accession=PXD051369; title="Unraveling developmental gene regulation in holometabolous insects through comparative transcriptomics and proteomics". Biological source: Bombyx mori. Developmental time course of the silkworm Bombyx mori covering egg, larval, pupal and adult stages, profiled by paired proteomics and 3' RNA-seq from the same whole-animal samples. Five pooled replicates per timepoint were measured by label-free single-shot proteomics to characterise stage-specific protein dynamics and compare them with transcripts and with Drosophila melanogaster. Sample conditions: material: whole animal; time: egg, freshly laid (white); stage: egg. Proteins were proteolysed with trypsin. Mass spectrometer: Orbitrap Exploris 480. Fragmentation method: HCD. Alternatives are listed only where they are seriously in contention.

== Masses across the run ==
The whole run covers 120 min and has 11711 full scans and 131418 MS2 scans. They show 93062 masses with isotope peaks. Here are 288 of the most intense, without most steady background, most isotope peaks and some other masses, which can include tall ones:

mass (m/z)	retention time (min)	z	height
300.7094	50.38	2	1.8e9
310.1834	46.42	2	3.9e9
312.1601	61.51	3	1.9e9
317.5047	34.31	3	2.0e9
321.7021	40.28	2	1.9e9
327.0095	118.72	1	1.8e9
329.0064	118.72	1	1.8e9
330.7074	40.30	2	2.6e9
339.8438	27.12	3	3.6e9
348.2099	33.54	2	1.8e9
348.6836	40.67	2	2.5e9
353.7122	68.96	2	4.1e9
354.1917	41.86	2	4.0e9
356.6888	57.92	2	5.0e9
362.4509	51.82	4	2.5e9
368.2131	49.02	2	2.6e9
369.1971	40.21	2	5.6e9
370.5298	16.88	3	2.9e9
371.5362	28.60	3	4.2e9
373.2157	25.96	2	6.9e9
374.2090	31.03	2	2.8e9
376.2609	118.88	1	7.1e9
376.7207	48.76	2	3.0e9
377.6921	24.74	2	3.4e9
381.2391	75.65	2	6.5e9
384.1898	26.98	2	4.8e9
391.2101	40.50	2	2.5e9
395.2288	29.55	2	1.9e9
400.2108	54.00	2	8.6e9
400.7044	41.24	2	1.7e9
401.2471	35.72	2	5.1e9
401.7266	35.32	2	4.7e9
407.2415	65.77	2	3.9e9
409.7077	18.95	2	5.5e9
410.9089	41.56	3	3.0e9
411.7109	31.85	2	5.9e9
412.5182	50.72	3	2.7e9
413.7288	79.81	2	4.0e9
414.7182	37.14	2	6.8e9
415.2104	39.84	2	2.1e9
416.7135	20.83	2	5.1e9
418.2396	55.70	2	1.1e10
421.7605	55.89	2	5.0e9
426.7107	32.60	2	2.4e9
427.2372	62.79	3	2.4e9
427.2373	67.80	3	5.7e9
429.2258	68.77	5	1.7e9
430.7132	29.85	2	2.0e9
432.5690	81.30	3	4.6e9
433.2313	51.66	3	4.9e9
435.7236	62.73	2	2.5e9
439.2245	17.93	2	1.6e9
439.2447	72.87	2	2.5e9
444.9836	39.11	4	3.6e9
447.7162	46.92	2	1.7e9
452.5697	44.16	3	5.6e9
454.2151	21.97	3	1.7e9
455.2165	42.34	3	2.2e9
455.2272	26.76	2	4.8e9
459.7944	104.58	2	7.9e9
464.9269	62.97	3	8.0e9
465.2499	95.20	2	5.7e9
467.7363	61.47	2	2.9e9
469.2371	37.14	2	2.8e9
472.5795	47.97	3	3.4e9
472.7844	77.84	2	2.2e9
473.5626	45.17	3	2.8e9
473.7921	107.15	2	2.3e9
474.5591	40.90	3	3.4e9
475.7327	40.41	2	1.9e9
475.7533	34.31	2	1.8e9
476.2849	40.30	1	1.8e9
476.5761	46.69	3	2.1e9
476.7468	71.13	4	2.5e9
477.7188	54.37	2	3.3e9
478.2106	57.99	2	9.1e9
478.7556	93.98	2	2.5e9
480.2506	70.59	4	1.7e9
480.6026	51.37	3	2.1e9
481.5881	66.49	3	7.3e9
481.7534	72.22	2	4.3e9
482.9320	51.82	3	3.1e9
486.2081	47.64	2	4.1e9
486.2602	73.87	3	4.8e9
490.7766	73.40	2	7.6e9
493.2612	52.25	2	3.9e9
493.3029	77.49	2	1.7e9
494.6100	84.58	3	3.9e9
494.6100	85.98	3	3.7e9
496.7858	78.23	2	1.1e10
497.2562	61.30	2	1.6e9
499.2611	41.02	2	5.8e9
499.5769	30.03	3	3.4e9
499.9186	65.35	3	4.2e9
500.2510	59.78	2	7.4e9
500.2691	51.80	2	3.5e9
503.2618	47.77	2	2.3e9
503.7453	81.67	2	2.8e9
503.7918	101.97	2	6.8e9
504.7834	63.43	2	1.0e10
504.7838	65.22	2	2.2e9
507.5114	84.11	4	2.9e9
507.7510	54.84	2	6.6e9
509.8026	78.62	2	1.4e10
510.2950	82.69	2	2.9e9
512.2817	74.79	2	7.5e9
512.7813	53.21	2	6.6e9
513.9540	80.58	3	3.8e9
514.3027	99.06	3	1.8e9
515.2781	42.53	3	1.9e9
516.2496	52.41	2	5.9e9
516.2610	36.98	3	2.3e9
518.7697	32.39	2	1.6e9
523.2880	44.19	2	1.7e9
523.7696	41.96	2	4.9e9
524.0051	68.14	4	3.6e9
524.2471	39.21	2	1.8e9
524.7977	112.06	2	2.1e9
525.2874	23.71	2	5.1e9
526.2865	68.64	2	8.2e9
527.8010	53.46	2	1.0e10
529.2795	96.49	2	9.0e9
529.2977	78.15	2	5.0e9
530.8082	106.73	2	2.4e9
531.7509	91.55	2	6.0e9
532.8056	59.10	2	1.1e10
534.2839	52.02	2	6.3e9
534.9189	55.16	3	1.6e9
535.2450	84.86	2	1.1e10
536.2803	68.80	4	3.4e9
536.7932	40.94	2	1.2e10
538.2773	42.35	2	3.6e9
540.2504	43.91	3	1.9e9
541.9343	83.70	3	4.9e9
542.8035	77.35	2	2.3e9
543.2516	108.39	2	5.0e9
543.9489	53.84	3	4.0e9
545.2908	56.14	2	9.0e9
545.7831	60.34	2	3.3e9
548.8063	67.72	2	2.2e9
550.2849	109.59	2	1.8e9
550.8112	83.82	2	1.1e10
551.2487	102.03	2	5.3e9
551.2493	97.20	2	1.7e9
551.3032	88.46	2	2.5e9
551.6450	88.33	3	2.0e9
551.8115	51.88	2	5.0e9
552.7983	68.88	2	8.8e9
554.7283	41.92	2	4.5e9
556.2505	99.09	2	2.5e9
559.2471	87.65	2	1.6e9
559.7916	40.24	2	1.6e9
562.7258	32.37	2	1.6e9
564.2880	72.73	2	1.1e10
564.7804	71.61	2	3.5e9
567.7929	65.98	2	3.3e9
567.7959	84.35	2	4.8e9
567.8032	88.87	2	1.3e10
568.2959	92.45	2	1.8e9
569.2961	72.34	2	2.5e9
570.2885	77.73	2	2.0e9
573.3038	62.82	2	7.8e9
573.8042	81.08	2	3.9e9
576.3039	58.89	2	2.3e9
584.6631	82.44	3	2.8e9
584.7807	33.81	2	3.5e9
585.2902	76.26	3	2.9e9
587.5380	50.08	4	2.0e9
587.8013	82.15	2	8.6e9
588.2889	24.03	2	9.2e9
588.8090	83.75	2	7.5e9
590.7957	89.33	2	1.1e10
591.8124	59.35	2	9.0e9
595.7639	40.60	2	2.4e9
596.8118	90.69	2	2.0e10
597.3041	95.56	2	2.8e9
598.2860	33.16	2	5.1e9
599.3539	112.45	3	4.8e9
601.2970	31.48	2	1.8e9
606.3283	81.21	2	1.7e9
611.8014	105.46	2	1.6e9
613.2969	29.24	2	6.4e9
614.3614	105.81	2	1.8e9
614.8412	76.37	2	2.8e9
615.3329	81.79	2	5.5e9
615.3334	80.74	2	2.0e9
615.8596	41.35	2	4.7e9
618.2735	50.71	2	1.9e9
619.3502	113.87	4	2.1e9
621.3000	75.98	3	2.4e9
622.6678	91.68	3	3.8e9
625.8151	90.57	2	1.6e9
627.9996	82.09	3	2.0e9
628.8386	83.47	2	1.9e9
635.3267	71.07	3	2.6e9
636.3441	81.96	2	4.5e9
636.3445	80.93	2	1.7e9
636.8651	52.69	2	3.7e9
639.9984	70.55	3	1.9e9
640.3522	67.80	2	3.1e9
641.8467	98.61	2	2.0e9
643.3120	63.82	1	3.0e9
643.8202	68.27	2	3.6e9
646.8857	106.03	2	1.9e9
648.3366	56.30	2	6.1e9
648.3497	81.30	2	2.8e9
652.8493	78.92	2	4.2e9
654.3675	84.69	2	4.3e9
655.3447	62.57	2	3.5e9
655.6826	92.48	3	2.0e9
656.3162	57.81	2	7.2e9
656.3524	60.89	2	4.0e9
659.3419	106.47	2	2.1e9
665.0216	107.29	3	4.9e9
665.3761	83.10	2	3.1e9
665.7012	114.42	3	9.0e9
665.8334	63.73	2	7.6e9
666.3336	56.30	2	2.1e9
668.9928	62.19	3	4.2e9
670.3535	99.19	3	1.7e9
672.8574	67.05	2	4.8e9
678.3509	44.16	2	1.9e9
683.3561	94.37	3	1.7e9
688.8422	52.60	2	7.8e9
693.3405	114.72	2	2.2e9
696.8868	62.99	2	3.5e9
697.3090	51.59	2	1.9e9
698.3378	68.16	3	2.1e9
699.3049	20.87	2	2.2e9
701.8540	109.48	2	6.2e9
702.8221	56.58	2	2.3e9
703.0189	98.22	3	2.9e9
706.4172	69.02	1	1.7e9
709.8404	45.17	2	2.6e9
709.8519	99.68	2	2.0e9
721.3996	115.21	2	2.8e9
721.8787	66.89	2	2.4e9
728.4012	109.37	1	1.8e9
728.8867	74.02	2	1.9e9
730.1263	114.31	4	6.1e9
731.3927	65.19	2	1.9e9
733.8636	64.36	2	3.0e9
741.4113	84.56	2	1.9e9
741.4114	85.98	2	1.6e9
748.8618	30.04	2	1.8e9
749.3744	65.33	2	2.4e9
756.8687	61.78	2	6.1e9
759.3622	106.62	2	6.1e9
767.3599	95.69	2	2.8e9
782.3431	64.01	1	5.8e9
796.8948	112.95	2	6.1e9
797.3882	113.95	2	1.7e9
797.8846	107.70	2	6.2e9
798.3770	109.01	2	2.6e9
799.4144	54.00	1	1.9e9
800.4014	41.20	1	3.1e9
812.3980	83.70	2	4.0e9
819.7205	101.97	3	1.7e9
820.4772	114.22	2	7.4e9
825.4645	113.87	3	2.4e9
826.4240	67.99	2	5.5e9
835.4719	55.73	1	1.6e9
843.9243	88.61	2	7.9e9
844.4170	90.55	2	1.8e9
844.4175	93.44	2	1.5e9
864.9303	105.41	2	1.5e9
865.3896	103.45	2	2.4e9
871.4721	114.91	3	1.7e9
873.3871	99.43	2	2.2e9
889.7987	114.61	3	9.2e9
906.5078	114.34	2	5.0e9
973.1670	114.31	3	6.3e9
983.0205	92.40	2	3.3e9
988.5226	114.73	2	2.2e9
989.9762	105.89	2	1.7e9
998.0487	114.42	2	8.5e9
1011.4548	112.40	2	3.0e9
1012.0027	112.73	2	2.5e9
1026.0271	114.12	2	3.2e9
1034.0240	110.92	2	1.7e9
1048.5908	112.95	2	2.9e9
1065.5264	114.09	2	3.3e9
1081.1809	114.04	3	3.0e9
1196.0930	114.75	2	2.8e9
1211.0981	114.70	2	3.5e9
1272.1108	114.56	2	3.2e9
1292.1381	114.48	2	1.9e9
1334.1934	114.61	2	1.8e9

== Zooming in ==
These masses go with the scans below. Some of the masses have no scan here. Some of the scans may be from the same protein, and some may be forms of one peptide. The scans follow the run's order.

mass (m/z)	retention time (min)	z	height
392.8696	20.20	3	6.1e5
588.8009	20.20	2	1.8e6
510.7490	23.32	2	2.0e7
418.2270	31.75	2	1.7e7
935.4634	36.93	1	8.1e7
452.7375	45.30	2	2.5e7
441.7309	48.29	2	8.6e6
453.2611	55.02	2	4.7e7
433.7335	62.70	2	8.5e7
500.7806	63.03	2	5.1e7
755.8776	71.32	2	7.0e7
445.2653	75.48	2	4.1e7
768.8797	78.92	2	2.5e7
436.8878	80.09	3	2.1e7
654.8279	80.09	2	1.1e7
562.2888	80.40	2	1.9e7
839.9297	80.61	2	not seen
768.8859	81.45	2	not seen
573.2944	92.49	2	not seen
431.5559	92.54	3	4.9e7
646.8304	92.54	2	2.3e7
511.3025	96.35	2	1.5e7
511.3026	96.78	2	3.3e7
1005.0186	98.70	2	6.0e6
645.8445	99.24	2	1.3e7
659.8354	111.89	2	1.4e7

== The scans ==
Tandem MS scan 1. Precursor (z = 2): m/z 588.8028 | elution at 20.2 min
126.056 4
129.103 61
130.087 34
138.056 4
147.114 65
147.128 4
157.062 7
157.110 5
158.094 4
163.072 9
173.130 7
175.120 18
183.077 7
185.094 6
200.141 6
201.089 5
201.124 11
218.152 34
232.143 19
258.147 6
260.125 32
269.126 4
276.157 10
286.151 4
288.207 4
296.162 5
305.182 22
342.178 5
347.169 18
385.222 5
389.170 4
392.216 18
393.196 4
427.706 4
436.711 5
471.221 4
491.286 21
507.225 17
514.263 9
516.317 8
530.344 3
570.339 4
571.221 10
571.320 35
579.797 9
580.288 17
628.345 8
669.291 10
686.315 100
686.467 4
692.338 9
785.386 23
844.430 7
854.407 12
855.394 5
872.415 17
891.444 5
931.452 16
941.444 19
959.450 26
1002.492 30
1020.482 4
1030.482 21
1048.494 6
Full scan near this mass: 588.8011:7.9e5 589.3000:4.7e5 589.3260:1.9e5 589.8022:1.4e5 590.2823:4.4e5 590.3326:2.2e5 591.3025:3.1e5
Best match: REVEGDVSSAK (probable)
Source protein: T-complex protein 1 subunit theta (791084, A1YM11)
What each peak is:
b6: 686.315
y1: 147.114
y1-H2O: 129.103
y2: 218.152
y1-NH3: 130.087
y10-H2O: 1002.492
b9: 959.450
b7: 785.386
y3: 305.182
b10: 1030.482
y5: 491.286
b9-H2O: 941.444
y4: 392.216
b8: 872.415
prec-NH3 2+: 580.288
b10-NH3 2+: 507.225
a9: 931.452
b8-H2O: 854.407
y2-NH3: 201.124
b6-NH3: 669.291
b4: 514.263
prec-H2O 2+: 579.797
y2-H2O: 200.141
b3: 385.222
b8 2+: 436.711
b8-NH3: 855.394
y9: 891.444
y10: 1020.482
b2-NH3: 269.126
b8-H2O 2+: 427.706
b2: 286.151
b7 2+: 393.196
internal-DVSS: 389.170
b9-H2O 2+: 471.221

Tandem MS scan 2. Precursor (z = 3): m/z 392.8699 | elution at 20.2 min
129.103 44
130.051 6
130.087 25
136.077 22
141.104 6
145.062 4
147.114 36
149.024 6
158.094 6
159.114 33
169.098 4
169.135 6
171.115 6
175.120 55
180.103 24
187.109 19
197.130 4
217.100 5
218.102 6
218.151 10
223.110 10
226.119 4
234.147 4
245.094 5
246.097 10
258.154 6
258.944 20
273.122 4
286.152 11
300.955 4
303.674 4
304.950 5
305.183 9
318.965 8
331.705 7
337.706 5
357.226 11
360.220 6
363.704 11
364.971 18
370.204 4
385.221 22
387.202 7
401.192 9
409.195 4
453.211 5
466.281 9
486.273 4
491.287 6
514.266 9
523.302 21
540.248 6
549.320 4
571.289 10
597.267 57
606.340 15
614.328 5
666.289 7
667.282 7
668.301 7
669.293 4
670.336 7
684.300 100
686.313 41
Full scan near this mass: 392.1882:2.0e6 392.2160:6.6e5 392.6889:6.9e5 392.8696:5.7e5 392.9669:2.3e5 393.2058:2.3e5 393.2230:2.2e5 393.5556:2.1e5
Same neutral mass as scan 1, at another charge and at about the same time. Shared peaks include scan 1's b2, b3, b4, b6, y1, y2, y3 and y5.
Best match: REVEGDVSSAK (secure)
Source protein: T-complex protein 1 subunit theta (791084, A1YM11)
What each peak is:
y1-H2O: 129.103
b6: 686.313
y1: 147.114
y1-NH3: 130.087
b3: 385.221
a3: 357.226
b2: 286.152
y2: 218.151
b5: 571.289
y3: 305.183
b4: 514.266
b6-H2O: 668.301
y5: 491.287
a2: 258.154
a4: 486.273
b6-NH3: 669.293

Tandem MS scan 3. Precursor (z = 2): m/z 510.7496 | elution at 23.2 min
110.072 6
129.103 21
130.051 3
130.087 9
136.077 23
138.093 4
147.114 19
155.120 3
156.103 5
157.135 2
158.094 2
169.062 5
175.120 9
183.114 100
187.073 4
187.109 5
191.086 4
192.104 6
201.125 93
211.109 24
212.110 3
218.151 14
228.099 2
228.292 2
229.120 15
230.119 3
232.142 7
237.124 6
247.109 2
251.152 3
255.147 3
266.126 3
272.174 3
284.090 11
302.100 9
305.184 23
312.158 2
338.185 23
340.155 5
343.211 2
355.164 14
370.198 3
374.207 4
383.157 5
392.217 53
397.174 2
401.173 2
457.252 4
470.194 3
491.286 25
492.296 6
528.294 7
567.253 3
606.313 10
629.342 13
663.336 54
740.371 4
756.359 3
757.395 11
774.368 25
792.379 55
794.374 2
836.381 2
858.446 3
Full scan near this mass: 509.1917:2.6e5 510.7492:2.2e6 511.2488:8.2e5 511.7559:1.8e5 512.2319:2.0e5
Relative to scan 2, this peptide measures about 156.10 Da lighter. Shared peaks include scan 2's y1, y2, y3 and y5. Moved by the same mass: that scan's b3 to 229.120 (b2 here).
Best match: EVEGDVSSAK (secure)
Source protein: T-complex protein 1 subunit theta (791084, A1YM11)
What each peak is:
a2: 201.125
y8: 792.379
y7: 663.336
y4: 392.217
y8-H2O: 774.368
y5: 491.286
b2-H2O: 211.109
y3: 305.184
y1-H2O: 129.103
y1: 147.114
b2: 229.120
y2: 218.151
internal-EGD-H2O: 284.090
y6: 606.313
y1-NH3: 130.087
internal-EGD: 302.100
b3-H2O: 340.155
internal-VS: 187.109
internal-EG-H2O: 169.062
internal-EG: 187.073
y4-H2O: 374.207
internal-VEGD: 401.173
b4-H2O: 397.174

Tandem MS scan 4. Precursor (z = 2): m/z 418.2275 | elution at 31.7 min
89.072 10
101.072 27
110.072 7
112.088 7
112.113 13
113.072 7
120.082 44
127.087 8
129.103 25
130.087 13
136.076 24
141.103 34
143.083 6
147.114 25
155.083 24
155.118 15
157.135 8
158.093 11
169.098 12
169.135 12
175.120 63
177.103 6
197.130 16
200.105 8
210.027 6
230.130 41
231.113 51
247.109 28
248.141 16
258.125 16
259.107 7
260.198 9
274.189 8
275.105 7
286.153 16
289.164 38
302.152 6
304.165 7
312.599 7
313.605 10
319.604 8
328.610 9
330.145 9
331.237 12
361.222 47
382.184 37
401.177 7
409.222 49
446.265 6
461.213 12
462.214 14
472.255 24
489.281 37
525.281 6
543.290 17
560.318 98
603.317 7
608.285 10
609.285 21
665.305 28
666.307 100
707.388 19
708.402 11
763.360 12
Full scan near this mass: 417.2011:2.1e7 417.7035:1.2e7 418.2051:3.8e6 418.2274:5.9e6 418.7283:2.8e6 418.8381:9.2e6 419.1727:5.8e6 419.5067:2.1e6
Best match: QFAQSVR (secure)
Source protein: T-complex protein 1 subunit theta (791084, A1YM11)
What each peak is:
y5: 560.318
y1: 175.120
prec-H2O 2+: 409.222
y3: 361.222
F immonium: 120.082
y4: 489.281
a1: 101.072
y4-NH3: 472.255
y6: 707.388
y5-NH3: 543.290
b2-H2O: 258.125
a2: 248.141
y1-NH3: 158.093
b3-NH3: 330.145
y2: 274.189
b2-NH3: 259.107
R-NH3 immonium: 112.088

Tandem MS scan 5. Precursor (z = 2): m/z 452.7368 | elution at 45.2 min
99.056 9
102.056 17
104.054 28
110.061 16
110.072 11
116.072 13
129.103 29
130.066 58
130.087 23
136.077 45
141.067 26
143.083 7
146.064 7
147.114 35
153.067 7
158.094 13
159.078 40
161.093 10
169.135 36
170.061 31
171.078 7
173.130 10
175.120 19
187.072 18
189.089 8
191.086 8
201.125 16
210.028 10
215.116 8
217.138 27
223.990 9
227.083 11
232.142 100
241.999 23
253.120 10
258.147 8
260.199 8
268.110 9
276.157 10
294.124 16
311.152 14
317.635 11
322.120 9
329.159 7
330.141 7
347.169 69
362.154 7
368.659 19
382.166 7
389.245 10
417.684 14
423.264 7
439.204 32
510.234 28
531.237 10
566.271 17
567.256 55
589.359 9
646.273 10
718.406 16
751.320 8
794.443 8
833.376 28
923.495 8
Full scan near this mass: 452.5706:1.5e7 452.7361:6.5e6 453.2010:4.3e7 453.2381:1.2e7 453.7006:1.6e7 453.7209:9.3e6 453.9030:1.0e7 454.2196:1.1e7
Best match: GEESLLEK (probable)
Source protein: T-complex protein 1 subunit theta (791084, A1YM11)
What each peak is:
a2: 159.078
y1: 147.114
y1-H2O: 129.103
y1-NH3: 130.087
b2: 187.072
E immonium: 102.056
y6: 718.406
y2: 276.157
y3: 389.245
y5: 589.359
y2-H2O: 258.147

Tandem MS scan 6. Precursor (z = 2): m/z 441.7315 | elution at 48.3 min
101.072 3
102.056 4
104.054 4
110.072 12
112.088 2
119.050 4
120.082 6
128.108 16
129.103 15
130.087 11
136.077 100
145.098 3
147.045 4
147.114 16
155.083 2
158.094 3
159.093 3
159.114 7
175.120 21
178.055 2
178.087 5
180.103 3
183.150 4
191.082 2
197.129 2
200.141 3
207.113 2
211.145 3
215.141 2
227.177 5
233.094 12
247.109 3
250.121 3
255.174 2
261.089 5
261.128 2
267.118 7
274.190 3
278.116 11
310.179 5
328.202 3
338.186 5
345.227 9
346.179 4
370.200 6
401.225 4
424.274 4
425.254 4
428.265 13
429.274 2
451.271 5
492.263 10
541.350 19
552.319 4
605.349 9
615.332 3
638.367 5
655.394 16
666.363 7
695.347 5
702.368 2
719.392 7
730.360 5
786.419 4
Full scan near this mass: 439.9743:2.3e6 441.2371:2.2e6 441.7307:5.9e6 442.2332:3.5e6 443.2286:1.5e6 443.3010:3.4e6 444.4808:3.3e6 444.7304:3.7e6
Best match: YNIM(+15.99)AVR (secure)
Source protein: T-complex protein 1 subunit theta (791084, A1YM11)
What each peak is:
Y immonium: 136.077
y1: 175.120
y5-CH4SO: 541.350
y6-CH4SO: 655.394
y4-CH4SO: 428.265
b2: 278.116
y4: 492.263
y5: 605.349
y3: 345.227
y6: 719.392
b2-NH3: 261.089
M immonium: 104.054
a2: 250.121
y2: 274.190
y3-NH3: 328.202
y1-NH3: 158.094
R-NH3 immonium: 112.088
y6-NH3: 702.368

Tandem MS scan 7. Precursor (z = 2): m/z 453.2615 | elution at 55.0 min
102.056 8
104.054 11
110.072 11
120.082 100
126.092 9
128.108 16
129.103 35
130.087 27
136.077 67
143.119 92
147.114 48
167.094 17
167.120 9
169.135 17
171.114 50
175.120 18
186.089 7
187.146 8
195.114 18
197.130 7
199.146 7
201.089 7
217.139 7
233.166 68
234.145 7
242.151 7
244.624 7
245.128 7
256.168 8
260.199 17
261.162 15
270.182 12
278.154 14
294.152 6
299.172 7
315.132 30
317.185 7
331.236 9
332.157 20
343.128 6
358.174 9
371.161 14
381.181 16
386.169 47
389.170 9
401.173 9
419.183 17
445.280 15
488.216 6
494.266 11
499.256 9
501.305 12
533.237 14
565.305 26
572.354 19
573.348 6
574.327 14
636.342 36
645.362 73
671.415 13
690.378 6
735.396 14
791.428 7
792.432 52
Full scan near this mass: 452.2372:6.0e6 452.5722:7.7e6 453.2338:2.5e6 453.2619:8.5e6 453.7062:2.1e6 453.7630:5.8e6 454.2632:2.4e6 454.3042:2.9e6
Best match: GIVAAIM(+15.99)SK (secure)
Source protein: T-complex protein 1 subunit theta (791084, A1YM11)
What each peak is:
a2: 143.119
b2: 171.114
y1: 147.114
y6: 636.342
y1-H2O: 129.103
y1-NH3: 130.087
y5: 565.305
y3: 381.181
y7: 735.396
y7-CH4SO: 671.415
y5-CH4SO: 501.305
b3: 270.182
M immonium: 104.054
y4: 494.266
internal-AAI: 256.168
y3-CH4SO: 317.185
y2: 234.145
internal-VAA: 242.151

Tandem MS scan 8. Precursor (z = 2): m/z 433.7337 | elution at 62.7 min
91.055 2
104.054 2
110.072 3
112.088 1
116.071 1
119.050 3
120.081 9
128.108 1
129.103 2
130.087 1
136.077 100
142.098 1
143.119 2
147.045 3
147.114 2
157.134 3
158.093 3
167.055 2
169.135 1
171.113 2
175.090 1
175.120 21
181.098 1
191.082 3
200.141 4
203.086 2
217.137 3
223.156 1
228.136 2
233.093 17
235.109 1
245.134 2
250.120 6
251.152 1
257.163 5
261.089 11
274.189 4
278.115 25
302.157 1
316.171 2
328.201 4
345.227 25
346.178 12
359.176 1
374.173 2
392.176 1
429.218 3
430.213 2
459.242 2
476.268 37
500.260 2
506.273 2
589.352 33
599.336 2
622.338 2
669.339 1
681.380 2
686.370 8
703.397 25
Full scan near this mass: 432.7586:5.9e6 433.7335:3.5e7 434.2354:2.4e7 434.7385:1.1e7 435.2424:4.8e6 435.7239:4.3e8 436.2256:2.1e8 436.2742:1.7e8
Compared with scan 6, the neutral mass is about 16.00 Da lighter. Shared peaks include that scan's b2, y1, y2 and y3. Shifted by that mass: scan 6's y4 to 476.268, y5 to 589.352, y6 to 703.397.
Best match: YNIMAVR (secure)
Source protein: T-complex protein 1 subunit theta (791084, A1YM11)
What each peak is:
Y immonium: 136.077
y4: 476.268
y5: 589.352
y6: 703.397
y3: 345.227
b2: 278.115
y1: 175.120
b2-NH3: 261.089
y6-NH3: 686.370
a2: 250.120
y2-NH3: 257.163
y2: 274.189
internal-NI-CO: 200.141
y3-NH3: 328.201
y1-NH3: 158.093
internal-IM-CO: 217.137
b3-NH3: 374.173
internal-AV-CO: 143.119
y4-NH3: 459.242
internal-MA: 203.086
internal-NI: 228.136
internal-AV: 171.113
internal-IMA: 316.171
internal-NIMA: 430.213
M immonium: 104.054
internal-IM: 245.134
internal-MAV: 302.157
internal-NIM: 359.176
R-NH3 immonium: 112.088
internal-MA-CO: 175.090

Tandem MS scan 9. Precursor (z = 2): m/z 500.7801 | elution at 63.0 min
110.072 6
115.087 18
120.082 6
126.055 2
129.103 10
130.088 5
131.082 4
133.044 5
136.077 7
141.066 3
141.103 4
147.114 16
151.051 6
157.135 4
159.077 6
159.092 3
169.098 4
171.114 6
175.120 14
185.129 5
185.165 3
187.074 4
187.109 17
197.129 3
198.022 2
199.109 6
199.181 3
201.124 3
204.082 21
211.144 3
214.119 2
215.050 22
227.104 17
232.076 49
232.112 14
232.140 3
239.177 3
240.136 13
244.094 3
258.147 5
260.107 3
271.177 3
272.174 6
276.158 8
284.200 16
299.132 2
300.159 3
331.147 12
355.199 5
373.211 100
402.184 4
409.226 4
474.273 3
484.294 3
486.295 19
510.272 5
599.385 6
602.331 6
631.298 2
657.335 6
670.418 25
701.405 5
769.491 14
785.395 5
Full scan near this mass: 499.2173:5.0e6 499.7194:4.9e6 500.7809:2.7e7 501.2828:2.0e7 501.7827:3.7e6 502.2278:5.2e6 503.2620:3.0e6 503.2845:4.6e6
Best match: AC(+57.02)VAILPEK (secure)
Source protein: T-complex protein 1 subunit theta (791084, A1YM11)
What each peak is:
y3: 373.211
b2: 232.076
y6: 670.418
a2: 204.082
y4: 486.295
internal-PE: 227.104
y1: 147.114
internal-VAI: 284.200
y7: 769.491
internal-C(+57.02)V-CO: 232.112
b3: 331.147
y1-H2O: 129.103
y2: 276.158
y5: 599.385
internal-PE-CO: 199.109
internal-VA: 171.114
y1-NH3: 130.088
y3-H2O: 355.199
y2-H2O: 258.147
C(cam) immonium: 133.044
internal-AI: 185.129
b4: 402.184
internal-AI-CO: 157.135
internal-LP: 211.144
internal-C(+57.02)V: 260.107

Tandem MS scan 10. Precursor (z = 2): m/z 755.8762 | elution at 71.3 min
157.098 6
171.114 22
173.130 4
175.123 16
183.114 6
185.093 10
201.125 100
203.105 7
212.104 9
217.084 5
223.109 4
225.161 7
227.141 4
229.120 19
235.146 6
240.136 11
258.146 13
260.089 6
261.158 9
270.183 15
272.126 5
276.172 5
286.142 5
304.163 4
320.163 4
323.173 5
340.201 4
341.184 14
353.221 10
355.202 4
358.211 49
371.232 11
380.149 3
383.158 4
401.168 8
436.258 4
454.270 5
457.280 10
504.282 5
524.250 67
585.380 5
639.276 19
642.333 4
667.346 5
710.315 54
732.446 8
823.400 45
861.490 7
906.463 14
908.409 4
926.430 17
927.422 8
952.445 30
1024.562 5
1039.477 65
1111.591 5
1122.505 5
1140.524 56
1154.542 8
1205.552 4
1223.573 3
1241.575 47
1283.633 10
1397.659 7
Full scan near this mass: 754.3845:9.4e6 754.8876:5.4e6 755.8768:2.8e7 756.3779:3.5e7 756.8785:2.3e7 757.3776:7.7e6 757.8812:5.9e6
Best match: LGVTTSEIADGYER (secure)
Source protein: T-complex protein 1 subunit theta (791084, A1YM11)
What each peak is:
internal-VT: 201.125
y4: 524.250
y9: 1039.477
y10: 1140.524
y6: 710.315
y11: 1241.575
y7: 823.400
y8: 952.445
b2: 171.114
y5: 639.276
y1: 175.123
b3: 270.183
internal-GVT: 258.146
b4: 371.232
internal-GVT-H2O: 240.136
internal-TT-H2O: 185.093
b4-H2O: 353.221
y13: 1397.659
internal-TT: 203.105
internal-GV: 157.098
internal-VT-H2O: 183.114
internal-SE: 217.084
y10-H2O: 1122.505
b5-H2O: 454.270
y2: 304.163
internal-VT-CO: 173.130
y11-H2O: 1223.573
Likely also present: DIGDSYEFKVPNK [z=2] - b2 229.120, y2 261.158, b3 286.142, y3 358.211, b4 401.168, y4 457.280, y5 585.380, y6 732.446, y7 861.490, y9 1111.591, b10 1154.542, y11 1283.633

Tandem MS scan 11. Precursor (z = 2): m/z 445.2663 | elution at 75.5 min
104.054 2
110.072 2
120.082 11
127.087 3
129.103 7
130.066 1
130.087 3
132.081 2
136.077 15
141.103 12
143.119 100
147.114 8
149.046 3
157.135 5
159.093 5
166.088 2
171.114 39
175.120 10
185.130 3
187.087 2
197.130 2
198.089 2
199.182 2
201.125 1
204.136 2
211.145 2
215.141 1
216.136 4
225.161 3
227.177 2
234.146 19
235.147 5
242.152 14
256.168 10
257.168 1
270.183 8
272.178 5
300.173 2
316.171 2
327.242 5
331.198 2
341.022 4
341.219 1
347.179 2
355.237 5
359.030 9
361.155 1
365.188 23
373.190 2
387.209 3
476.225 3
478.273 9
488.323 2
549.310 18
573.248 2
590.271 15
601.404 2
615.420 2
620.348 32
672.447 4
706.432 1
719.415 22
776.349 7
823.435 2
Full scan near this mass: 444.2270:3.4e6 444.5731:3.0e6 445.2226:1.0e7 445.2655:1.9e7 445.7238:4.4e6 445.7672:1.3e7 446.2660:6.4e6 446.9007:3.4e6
Relative to scan 7, this peptide measures about 15.99 Da lighter. Shared peaks include that scan's b2, b3, y1 and y2. Moved by the same mass: that scan's y3 to 365.188, y4 to 478.273, y5 to 549.310, y6 to 620.348, y7 to 719.415.
Best match: GIVAAIMSK (secure)
Source protein: T-complex protein 1 subunit theta (791084, A1YM11)
What each peak is:
a2: 143.119
b2: 171.114
y6: 620.348
y3: 365.188
y7: 719.415
y2: 234.146
y5: 549.310
internal-VAA: 242.152
internal-AAI: 256.168
y4: 478.273
y1: 147.114
b3: 270.183
y1-H2O: 129.103
internal-IVAA: 355.237
internal-AI-CO: 157.135
y2-H2O: 216.136
y1-NH3: 130.087
internal-AI: 185.130
internal-AAIM: 387.209
y3-H2O: 347.179
M immonium: 104.054
internal-AIM: 316.171
b4: 341.219

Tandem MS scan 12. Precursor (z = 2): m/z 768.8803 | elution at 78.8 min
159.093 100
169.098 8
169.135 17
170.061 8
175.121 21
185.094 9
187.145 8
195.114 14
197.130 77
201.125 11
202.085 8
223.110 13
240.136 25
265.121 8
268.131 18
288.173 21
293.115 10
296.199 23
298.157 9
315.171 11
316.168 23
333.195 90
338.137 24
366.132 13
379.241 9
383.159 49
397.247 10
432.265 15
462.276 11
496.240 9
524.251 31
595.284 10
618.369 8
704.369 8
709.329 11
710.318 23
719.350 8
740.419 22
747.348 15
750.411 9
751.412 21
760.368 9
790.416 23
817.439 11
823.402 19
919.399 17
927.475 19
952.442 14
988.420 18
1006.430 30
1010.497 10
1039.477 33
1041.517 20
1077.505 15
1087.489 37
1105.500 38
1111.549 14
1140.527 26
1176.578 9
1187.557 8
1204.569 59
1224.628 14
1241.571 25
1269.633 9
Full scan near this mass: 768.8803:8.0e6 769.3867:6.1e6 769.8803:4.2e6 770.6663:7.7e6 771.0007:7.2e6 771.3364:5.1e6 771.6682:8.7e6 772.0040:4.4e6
Against scan 10, the neutral mass is about 26.01 Da heavier. Shared peaks include scan 10's y1, y4, y6, y7, y8, y9, y10 and y11. Shifted by that mass: scan 10's b3 to 296.199, b4 to 397.247.
Best match: (+26.02)-LGVTTSEIADGYER (probable)
Source protein: T-complex protein 1 subunit theta (791084, A1YM11)
What each peak is:
b2: 197.130
y9: 1039.477
y4: 524.251
y10: 1140.527
y11: 1241.571
b3: 296.199
y6: 710.318
y1: 175.121
y7: 823.402
a2: 169.135
y8: 952.442
b4: 397.247
b4-H2O: 379.241
prec-NH3 2+: 760.368

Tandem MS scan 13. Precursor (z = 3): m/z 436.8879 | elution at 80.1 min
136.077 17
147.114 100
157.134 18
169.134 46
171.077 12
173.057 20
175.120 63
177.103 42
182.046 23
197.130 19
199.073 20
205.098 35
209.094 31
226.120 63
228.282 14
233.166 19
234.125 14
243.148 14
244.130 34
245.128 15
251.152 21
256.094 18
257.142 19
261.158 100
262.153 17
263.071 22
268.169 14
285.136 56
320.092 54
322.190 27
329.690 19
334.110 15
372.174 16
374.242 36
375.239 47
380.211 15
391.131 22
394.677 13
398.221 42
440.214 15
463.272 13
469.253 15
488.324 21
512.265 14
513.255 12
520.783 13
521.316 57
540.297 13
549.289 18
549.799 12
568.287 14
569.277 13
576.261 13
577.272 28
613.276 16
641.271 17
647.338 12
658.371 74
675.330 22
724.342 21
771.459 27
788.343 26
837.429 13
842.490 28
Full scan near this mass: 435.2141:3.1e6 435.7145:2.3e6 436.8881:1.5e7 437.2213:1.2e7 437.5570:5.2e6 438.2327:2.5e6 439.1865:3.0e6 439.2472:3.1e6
Best match: FGDM(+15.99)ALHFLNK (secure)
Source protein: T-complex protein 1 subunit theta (791084, A1YM11)
What each peak is:
y2: 261.158
y1: 147.114
y5: 658.371
y4: 521.316
internal-GDM(+15.99): 320.092
internal-LHF: 398.221
a2: 177.103
y3: 374.242
b2: 205.098
y2-NH3: 244.130
y7: 842.490
y6: 771.459
internal-ALH: 322.190
b7: 788.343
internal-GDM(+15.99)A: 391.131
b7-CH4SO: 724.342
y5 2+: 329.690
internal-DM(+15.99)A: 334.110
y2-H2O: 243.148
internal-HFLN: 512.265
b7 2+: 394.677

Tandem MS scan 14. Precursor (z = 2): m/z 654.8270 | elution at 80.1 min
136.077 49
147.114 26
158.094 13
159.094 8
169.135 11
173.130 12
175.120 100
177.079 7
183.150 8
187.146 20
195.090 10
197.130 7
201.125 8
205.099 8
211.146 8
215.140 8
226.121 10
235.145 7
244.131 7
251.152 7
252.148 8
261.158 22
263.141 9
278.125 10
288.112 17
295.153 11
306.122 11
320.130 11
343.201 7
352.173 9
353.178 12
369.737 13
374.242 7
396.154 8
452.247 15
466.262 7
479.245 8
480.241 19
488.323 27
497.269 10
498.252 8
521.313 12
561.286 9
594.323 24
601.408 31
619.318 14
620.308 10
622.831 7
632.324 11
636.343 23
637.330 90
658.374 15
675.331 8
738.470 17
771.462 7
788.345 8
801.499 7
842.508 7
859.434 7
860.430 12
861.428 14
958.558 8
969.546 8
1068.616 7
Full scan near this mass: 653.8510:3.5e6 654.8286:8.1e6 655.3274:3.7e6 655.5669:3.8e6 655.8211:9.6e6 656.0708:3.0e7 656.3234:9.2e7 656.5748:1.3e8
The same neutral mass as scan 13, at another charge and at about the same time. The peaks in common include scan 13's b2, b7, y1, y2, y3, y4, y5 and y6.
Best match: FGDM(+15.99)ALHFLNK (probable)
Source protein: T-complex protein 1 subunit theta (791084, A1YM11)
What each peak is:
y1: 147.114
y2: 261.158
y5: 658.374
y4: 521.313
b3: 320.130
b7: 788.345
b2: 205.099
y6: 771.462
prec-CH4SO 2+: 622.831
y3: 374.242
y2-NH3: 244.131

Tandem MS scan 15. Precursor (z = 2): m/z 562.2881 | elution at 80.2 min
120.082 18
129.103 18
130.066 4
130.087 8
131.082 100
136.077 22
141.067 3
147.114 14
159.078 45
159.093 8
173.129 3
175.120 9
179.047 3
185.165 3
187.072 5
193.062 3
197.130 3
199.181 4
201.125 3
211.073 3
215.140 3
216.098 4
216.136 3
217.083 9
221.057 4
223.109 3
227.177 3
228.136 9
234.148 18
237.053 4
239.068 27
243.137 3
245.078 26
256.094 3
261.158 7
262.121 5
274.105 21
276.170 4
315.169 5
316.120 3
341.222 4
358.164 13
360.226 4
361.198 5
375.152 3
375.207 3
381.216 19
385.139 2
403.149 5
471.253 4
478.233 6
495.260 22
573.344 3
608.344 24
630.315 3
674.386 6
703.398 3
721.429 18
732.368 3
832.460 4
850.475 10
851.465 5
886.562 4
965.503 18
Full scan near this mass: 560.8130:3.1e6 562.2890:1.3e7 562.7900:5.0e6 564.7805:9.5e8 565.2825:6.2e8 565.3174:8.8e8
Best match: SADELLNFSK (secure)
Source protein: T-complex protein 1 subunit theta (791084, A1YM11)
What each peak is:
a2: 131.082
b2: 159.078
internal-DE: 245.078
y5: 608.344
y4: 495.260
b3: 274.105
y3: 381.216
y1-H2O: 129.103
y2: 234.148
y8: 965.503
F immonium: 120.082
y6: 721.429
y1: 147.114
internal-DEL: 358.164
y7: 850.475
internal-LN: 228.136
internal-DE-CO: 217.083
y1-NH3: 130.087
y4-NH3: 478.233
internal-NF: 262.121
b4: 403.149
internal-AD: 187.072
internal-LL-CO: 199.181
internal-LLN: 341.222
y7-H2O: 832.460
y2-H2O: 216.136
internal-EL-CO: 215.140
b3-H2O: 256.094
b2-H2O: 141.067
internal-EL: 243.137
internal-LNF: 375.207
a4: 375.152
internal-LL: 227.177
b4-H2O: 385.139

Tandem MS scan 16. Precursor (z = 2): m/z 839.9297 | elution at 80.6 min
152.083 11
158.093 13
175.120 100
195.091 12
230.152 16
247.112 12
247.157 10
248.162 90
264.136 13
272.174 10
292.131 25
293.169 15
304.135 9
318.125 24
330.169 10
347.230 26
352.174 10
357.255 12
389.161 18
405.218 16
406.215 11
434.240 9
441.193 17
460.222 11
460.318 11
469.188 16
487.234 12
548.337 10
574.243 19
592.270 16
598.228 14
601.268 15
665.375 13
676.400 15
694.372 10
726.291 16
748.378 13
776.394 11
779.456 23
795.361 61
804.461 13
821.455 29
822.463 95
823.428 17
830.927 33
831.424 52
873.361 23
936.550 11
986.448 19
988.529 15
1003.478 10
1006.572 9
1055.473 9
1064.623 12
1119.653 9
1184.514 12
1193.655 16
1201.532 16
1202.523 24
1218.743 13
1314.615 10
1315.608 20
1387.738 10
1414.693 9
Best match: QYGHEQFISELVTK (secure)
Source protein: T-complex protein 1 subunit theta (791084, A1YM11)
What each peak is:
y2: 248.162
prec-NH3 2+: 831.424
prec-H2O 2+: 830.927
y3: 347.230
b2: 292.131
b10-NH3: 1202.523
b7-NH3: 873.361
b11-NH3: 1315.608
b8-NH3: 986.448
b6-NH3: 726.291
y10: 1193.655
b10-H2O: 1201.532
y2-H2O: 230.152
b4-NH3: 469.188
b10-H2O 2+: 601.268
y6: 676.400
b5-NH3: 598.228
a2: 264.136
internal-GH: 195.091
y9: 1064.623
y4: 460.318
y8: 936.550
internal-ISE: 330.169
b11-H2O: 1314.615
b8: 1003.478
y12 2+: 694.372
y12: 1387.738
b12-NH3: 1414.693

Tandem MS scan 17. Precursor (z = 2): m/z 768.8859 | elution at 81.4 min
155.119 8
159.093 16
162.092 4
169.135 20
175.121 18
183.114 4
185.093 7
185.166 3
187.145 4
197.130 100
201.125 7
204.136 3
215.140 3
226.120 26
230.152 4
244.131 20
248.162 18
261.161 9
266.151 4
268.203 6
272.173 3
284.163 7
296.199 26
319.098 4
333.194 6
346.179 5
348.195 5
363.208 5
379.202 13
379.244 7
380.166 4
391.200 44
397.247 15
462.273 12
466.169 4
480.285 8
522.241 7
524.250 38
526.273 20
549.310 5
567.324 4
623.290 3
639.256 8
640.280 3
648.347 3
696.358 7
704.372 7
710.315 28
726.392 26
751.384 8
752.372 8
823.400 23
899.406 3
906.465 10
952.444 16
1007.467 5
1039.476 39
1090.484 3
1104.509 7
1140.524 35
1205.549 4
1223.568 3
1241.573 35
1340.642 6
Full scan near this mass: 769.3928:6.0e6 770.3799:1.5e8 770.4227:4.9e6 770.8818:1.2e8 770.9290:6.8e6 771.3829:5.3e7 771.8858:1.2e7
Same precursor as scan 12, but 3 min later. The peaks in common include scan 12's y1, y4, y6, y7, y8, y9, y10 and y11.
Best match: (+26.02)-LGVTTSEIADGYER (probable)
Source protein: T-complex protein 1 subunit theta (791084, A1YM11)
What each peak is:
b2: 197.130
y9: 1039.476
y4: 524.250
y11: 1241.573
y10: 1140.524
y6: 710.315
b3: 296.199
y7: 823.400
a2: 169.135
y1: 175.121
y8: 952.444
b4: 397.247
b5-H2O: 480.285
b7-H2O: 696.358
internal-VT: 201.125
a3: 268.203
y12: 1340.642
internal-VT-H2O: 183.114
b6-H2O: 567.324
y11-H2O: 1223.568

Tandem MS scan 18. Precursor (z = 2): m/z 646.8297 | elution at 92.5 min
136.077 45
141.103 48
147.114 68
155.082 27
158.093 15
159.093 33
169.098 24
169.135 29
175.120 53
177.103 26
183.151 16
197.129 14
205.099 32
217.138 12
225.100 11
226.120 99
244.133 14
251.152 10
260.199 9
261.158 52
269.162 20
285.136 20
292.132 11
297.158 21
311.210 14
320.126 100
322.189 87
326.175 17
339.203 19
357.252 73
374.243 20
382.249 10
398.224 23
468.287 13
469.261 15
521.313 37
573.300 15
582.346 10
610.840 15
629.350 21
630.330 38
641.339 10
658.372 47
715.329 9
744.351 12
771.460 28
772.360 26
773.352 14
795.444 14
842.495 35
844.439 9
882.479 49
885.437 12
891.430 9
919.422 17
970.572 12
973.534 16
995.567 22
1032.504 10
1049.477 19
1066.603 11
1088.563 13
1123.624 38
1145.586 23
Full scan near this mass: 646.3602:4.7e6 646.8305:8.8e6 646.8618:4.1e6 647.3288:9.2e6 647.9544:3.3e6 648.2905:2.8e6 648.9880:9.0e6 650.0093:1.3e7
Relative to scan 14, the neutral mass is about 15.99 Da lighter. Recurring here: scan 14's b2, b3, y1, y2, y3, y4, y5 and y6.
Best match: FGDMALHFLNK (secure)
Source protein: T-complex protein 1 subunit theta (791084, A1YM11)
What each peak is:
b3: 320.126
internal-ALH: 322.189
y1: 147.114
y2: 261.158
y5: 658.372
y4: 521.313
y7: 842.495
b2: 205.099
y6: 771.460
a2: 177.103
internal-LHF: 398.224
y10: 1145.586
y3: 374.243
b8: 919.422
y8: 973.534
internal-ALHF: 469.261
y10 2+: 573.300
y2-NH3: 244.133
y9: 1088.563
a3: 292.132
b9: 1032.504
a8: 891.430

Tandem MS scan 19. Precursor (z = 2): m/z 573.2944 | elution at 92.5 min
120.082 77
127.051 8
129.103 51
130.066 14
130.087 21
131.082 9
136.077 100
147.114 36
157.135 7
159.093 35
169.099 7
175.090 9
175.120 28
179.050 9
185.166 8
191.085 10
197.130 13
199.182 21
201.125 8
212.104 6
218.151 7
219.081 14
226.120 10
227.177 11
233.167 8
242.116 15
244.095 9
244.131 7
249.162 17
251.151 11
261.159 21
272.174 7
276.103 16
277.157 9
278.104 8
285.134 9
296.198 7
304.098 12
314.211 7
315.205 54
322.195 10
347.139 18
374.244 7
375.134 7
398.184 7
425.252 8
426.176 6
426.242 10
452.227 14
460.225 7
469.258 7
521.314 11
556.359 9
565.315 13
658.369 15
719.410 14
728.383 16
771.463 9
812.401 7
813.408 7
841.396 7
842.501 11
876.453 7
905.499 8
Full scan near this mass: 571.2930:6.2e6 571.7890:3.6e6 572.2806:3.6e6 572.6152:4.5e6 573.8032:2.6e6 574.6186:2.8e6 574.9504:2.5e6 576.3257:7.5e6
Against scan 18, this peptide measures about 147.07 Da lighter. Shared peaks include that scan's y1, y2, y3, y4, y5, y6 and y7.
Best match: GDMALHFLNK (secure)
Source protein: T-complex protein 1 subunit theta (791084, A1YM11)
What each peak is:
F immonium: 120.082
y1-H2O: 129.103
y1: 147.114
y1-NH3: 130.087
y2: 261.159
a4: 347.139
a3: 276.103
y5: 658.369
b3: 304.098
y4: 521.314
y7: 842.501
y6: 771.463
b4: 375.134
y2-NH3: 244.131
internal-ALHF: 469.258
y3: 374.244

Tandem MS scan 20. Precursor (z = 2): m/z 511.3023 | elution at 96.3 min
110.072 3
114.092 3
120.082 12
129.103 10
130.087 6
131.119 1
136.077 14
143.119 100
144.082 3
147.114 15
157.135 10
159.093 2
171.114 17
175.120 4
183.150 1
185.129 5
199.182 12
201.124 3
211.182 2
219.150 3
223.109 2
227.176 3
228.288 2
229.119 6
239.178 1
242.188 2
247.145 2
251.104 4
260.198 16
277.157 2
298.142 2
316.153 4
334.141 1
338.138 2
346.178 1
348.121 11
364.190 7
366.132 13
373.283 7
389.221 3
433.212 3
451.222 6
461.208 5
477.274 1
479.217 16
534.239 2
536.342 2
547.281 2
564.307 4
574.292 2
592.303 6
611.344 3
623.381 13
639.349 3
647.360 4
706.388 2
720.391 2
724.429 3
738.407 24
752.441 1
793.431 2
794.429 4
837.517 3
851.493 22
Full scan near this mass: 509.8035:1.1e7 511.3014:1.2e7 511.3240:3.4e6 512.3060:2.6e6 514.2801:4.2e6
Best match: GIIDSYLLK (secure)
Source protein: T-complex protein 1 subunit theta (791084, A1YM11)
What each peak is:
a2: 143.119
y6: 738.407
y7: 851.493
b2: 171.114
internal-IDSY: 479.217
y2: 260.198
y1: 147.114
Y immonium: 136.077
internal-DSY: 366.132
y5: 623.381
internal-II-CO: 199.182
internal-DSY-H2O: 348.121
y1-H2O: 129.103
internal-SYL: 364.190
y3: 373.283
y1-NH3: 130.087
internal-ID: 229.119
internal-SY: 251.104
internal-IDS: 316.153
internal-II: 227.176
internal-ID-CO: 201.124
internal-IDS-H2O: 298.142
y4: 536.342
internal-YL: 277.157
y2-H2O: 242.188
y6-H2O: 720.391
internal-SY-CO: 223.109
internal-SYLL: 477.274
internal-SYL-H2O: 346.178

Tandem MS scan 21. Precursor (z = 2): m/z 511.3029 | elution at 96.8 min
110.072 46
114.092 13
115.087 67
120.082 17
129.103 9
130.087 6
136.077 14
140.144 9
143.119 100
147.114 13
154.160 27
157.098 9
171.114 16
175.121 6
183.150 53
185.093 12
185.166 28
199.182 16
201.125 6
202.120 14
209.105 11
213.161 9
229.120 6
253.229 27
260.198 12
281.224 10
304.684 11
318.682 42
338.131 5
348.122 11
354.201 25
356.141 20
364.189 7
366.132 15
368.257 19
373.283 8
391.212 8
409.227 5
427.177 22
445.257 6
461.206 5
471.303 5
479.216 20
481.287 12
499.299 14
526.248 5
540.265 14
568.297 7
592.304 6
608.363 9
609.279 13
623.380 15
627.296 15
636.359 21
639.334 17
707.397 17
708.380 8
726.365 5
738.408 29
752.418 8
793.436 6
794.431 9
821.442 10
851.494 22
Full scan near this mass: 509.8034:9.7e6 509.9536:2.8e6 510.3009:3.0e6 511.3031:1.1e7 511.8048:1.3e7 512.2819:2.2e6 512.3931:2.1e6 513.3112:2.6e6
The same precursor as scan 20. Shared peaks include that scan's b2, y1, y2, y3, y5, y6 and y7.
Best match: GIIDSYLLK (secure)
Source protein: T-complex protein 1 subunit theta (791084, A1YM11)
What each peak is:
a2: 143.119
y6: 738.408
y7: 851.494
internal-IDSY: 479.216
b2: 171.114
y5: 623.380
internal-DSY: 366.132
Y immonium: 136.077
y1: 147.114
y2: 260.198
internal-DSY-H2O: 348.122
y1-H2O: 129.103
y3: 373.283
internal-SYL: 364.189
y1-NH3: 130.087

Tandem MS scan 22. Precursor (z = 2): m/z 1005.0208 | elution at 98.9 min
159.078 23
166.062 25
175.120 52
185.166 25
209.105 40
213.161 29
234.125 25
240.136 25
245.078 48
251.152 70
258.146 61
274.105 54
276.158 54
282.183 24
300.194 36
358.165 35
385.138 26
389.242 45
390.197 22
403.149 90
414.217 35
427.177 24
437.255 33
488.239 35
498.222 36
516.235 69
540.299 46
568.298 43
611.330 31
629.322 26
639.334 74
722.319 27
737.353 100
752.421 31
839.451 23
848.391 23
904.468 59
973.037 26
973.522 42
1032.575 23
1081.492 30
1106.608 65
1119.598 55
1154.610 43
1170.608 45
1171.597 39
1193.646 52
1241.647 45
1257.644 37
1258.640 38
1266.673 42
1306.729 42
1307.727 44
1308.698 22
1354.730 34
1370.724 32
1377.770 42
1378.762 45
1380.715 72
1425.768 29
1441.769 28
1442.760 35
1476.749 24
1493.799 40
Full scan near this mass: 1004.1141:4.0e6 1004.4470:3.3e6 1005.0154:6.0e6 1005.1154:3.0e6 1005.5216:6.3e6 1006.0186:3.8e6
Relative to scan 15, this peptide measures about 885.47 Da heavier. Recurring here: scan 15's b2, b3 and b4. Moved by the same mass: that scan's y1 to 1032.575 (y9 here), y2 to 1119.598 (y10 here), y3 to 1266.673 (y11 here), y4 to 1380.715 (y12 here), y5 to 1493.799 (y13 here).
Best match: SADELLNFSKGEESLLEK (probable)
Source protein: T-complex protein 1 subunit theta (791084, A1YM11)
What each peak is:
b4: 403.149
y12: 1380.715
b5: 516.235
y2-H2O: 258.146
y8: 904.468
y10: 1119.598
b3: 274.105
y2: 276.158
y3: 389.242
y11: 1266.673
y13: 1493.799
b5-H2O: 498.222
internal-DEL: 358.165
a5: 488.239
b6: 629.322
b4-H2O: 385.138
y9: 1032.575
b2: 159.078
Likely also present: IVSM(+15.99)HALSPIVYMNYVR [z=2] - y1 175.120, b2 213.161, b3 300.194, y3 437.255, y9 1154.610, y10 1241.647, y11 1354.730, y12 1425.768

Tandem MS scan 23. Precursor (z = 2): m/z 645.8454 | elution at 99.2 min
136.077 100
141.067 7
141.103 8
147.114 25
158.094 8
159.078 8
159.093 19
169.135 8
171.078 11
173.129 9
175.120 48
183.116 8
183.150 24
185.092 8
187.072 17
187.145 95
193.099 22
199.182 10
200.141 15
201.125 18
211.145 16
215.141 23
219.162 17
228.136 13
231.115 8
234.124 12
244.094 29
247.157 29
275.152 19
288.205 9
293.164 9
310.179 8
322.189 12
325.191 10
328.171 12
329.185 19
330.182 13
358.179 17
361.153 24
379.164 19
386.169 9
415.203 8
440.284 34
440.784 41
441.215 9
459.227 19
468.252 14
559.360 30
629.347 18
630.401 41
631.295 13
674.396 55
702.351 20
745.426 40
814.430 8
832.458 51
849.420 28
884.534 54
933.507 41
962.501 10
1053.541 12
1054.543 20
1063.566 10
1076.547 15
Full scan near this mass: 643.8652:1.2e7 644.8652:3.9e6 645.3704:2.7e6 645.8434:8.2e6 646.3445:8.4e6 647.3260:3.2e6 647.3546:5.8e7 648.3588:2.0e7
Best match: Q(-17.03)FVTSDAGTIIR (uncertain)
Source protein: T-complex protein 1 subunit theta (791084, A1YM11), if the peptide is right
What each peak is:
y8: 832.458
y1: 175.120
y9: 933.507
y6: 630.401
y7: 745.426
y5: 559.360
internal-DAG: 244.094
b4: 459.227
b3: 358.179
a3: 330.182
y2: 288.205
b4-H2O: 441.215
a2: 231.115
y1-NH3: 158.094

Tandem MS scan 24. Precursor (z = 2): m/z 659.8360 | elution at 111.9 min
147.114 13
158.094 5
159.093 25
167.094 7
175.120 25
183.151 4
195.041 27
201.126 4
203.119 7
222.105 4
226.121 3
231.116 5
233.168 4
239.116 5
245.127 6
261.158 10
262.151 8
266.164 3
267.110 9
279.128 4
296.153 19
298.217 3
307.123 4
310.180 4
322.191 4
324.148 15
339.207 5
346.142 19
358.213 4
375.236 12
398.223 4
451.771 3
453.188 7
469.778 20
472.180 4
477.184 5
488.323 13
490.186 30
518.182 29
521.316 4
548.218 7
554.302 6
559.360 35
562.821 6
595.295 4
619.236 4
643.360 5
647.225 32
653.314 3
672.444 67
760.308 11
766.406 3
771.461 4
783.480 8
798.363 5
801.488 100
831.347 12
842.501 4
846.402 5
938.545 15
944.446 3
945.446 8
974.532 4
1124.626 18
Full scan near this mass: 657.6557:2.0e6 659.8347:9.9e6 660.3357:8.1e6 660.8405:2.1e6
Best match: (+26.02)-FGDMALHFLNK (uncertain)
Source protein: T-complex protein 1 subunit theta (791084, A1YM11), if the peptide is right
What each peak is:
b3: 346.142
y1: 147.114
y2: 261.158
b8: 945.446
b5: 548.218
a2: 203.119
b7: 798.363
b2: 231.116
b4: 477.184
y4: 521.316
y6: 771.461
y7: 842.501

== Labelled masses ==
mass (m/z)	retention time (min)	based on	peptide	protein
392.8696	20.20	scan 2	REVEGDVSSAK	T-complex protein 1 subunit theta (A1YM11)
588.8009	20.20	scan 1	REVEGDVSSAK	T-complex protein 1 subunit theta (A1YM11)
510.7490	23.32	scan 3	EVEGDVSSAK	T-complex protein 1 subunit theta (A1YM11)
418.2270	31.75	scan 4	QFAQSVR	T-complex protein 1 subunit theta (A1YM11)
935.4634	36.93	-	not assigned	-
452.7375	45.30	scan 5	GEESLLEK	T-complex protein 1 subunit theta (A1YM11)
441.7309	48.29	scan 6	YNIM(+15.99)AVR	T-complex protein 1 subunit theta (A1YM11)
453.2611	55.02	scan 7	GIVAAIM(+15.99)SK	T-complex protein 1 subunit theta (A1YM11)
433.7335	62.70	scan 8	YNIMAVR	T-complex protein 1 subunit theta (A1YM11)
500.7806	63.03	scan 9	AC(+57.02)VAILPEK	T-complex protein 1 subunit theta (A1YM11)
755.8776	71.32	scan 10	LGVTTSEIADGYER	T-complex protein 1 subunit theta (A1YM11)
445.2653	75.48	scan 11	GIVAAIMSK	T-complex protein 1 subunit theta (A1YM11)
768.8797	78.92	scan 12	(+26.02)-LGVTTSEIADGYER	T-complex protein 1 subunit theta (A1YM11)
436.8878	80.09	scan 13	FGDM(+15.99)ALHFLNK	T-complex protein 1 subunit theta (A1YM11)
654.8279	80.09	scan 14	FGDM(+15.99)ALHFLNK	T-complex protein 1 subunit theta (A1YM11)
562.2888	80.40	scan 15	SADELLNFSK	T-complex protein 1 subunit theta (A1YM11)
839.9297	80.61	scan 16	QYGHEQFISELVTK	T-complex protein 1 subunit theta (A1YM11)
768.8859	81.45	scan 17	(+26.02)-LGVTTSEIADGYER	T-complex protein 1 subunit theta (A1YM11)
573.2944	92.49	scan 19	GDMALHFLNK	T-complex protein 1 subunit theta (A1YM11)
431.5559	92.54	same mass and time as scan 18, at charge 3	FGDMALHFLNK	T-complex protein 1 subunit theta (A1YM11)
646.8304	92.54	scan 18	FGDMALHFLNK	T-complex protein 1 subunit theta (A1YM11)
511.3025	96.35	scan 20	GIIDSYLLK	T-complex protein 1 subunit theta (A1YM11)
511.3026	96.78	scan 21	GIIDSYLLK	T-complex protein 1 subunit theta (A1YM11)
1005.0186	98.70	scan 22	SADELLNFSKGEESLLEK	T-complex protein 1 subunit theta (A1YM11)
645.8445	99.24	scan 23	Q(-17.03)FVTSDAGTIIR (only a guess)	T-complex protein 1 subunit theta (A1YM11), if the peptide is right
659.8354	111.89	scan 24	(+26.02)-FGDMALHFLNK (only a guess)	T-complex protein 1 subunit theta (A1YM11), if the peptide is right

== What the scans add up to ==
- Scans 1, 2, 3, 4, 5, 6, 7, 8, 9, 10, 11, 12, 13, 14, 15, 16, 17, 18, 19, 20, 21 and 22: 14 peptides of T-complex protein 1 subunit theta (791084, A1YM11). These scans cover residues 38-44, 121-134, 163-194, 225-235, 261-278, 297-314 and 496-504 of its 545 residues. Scans 23 and 24 may belong here too.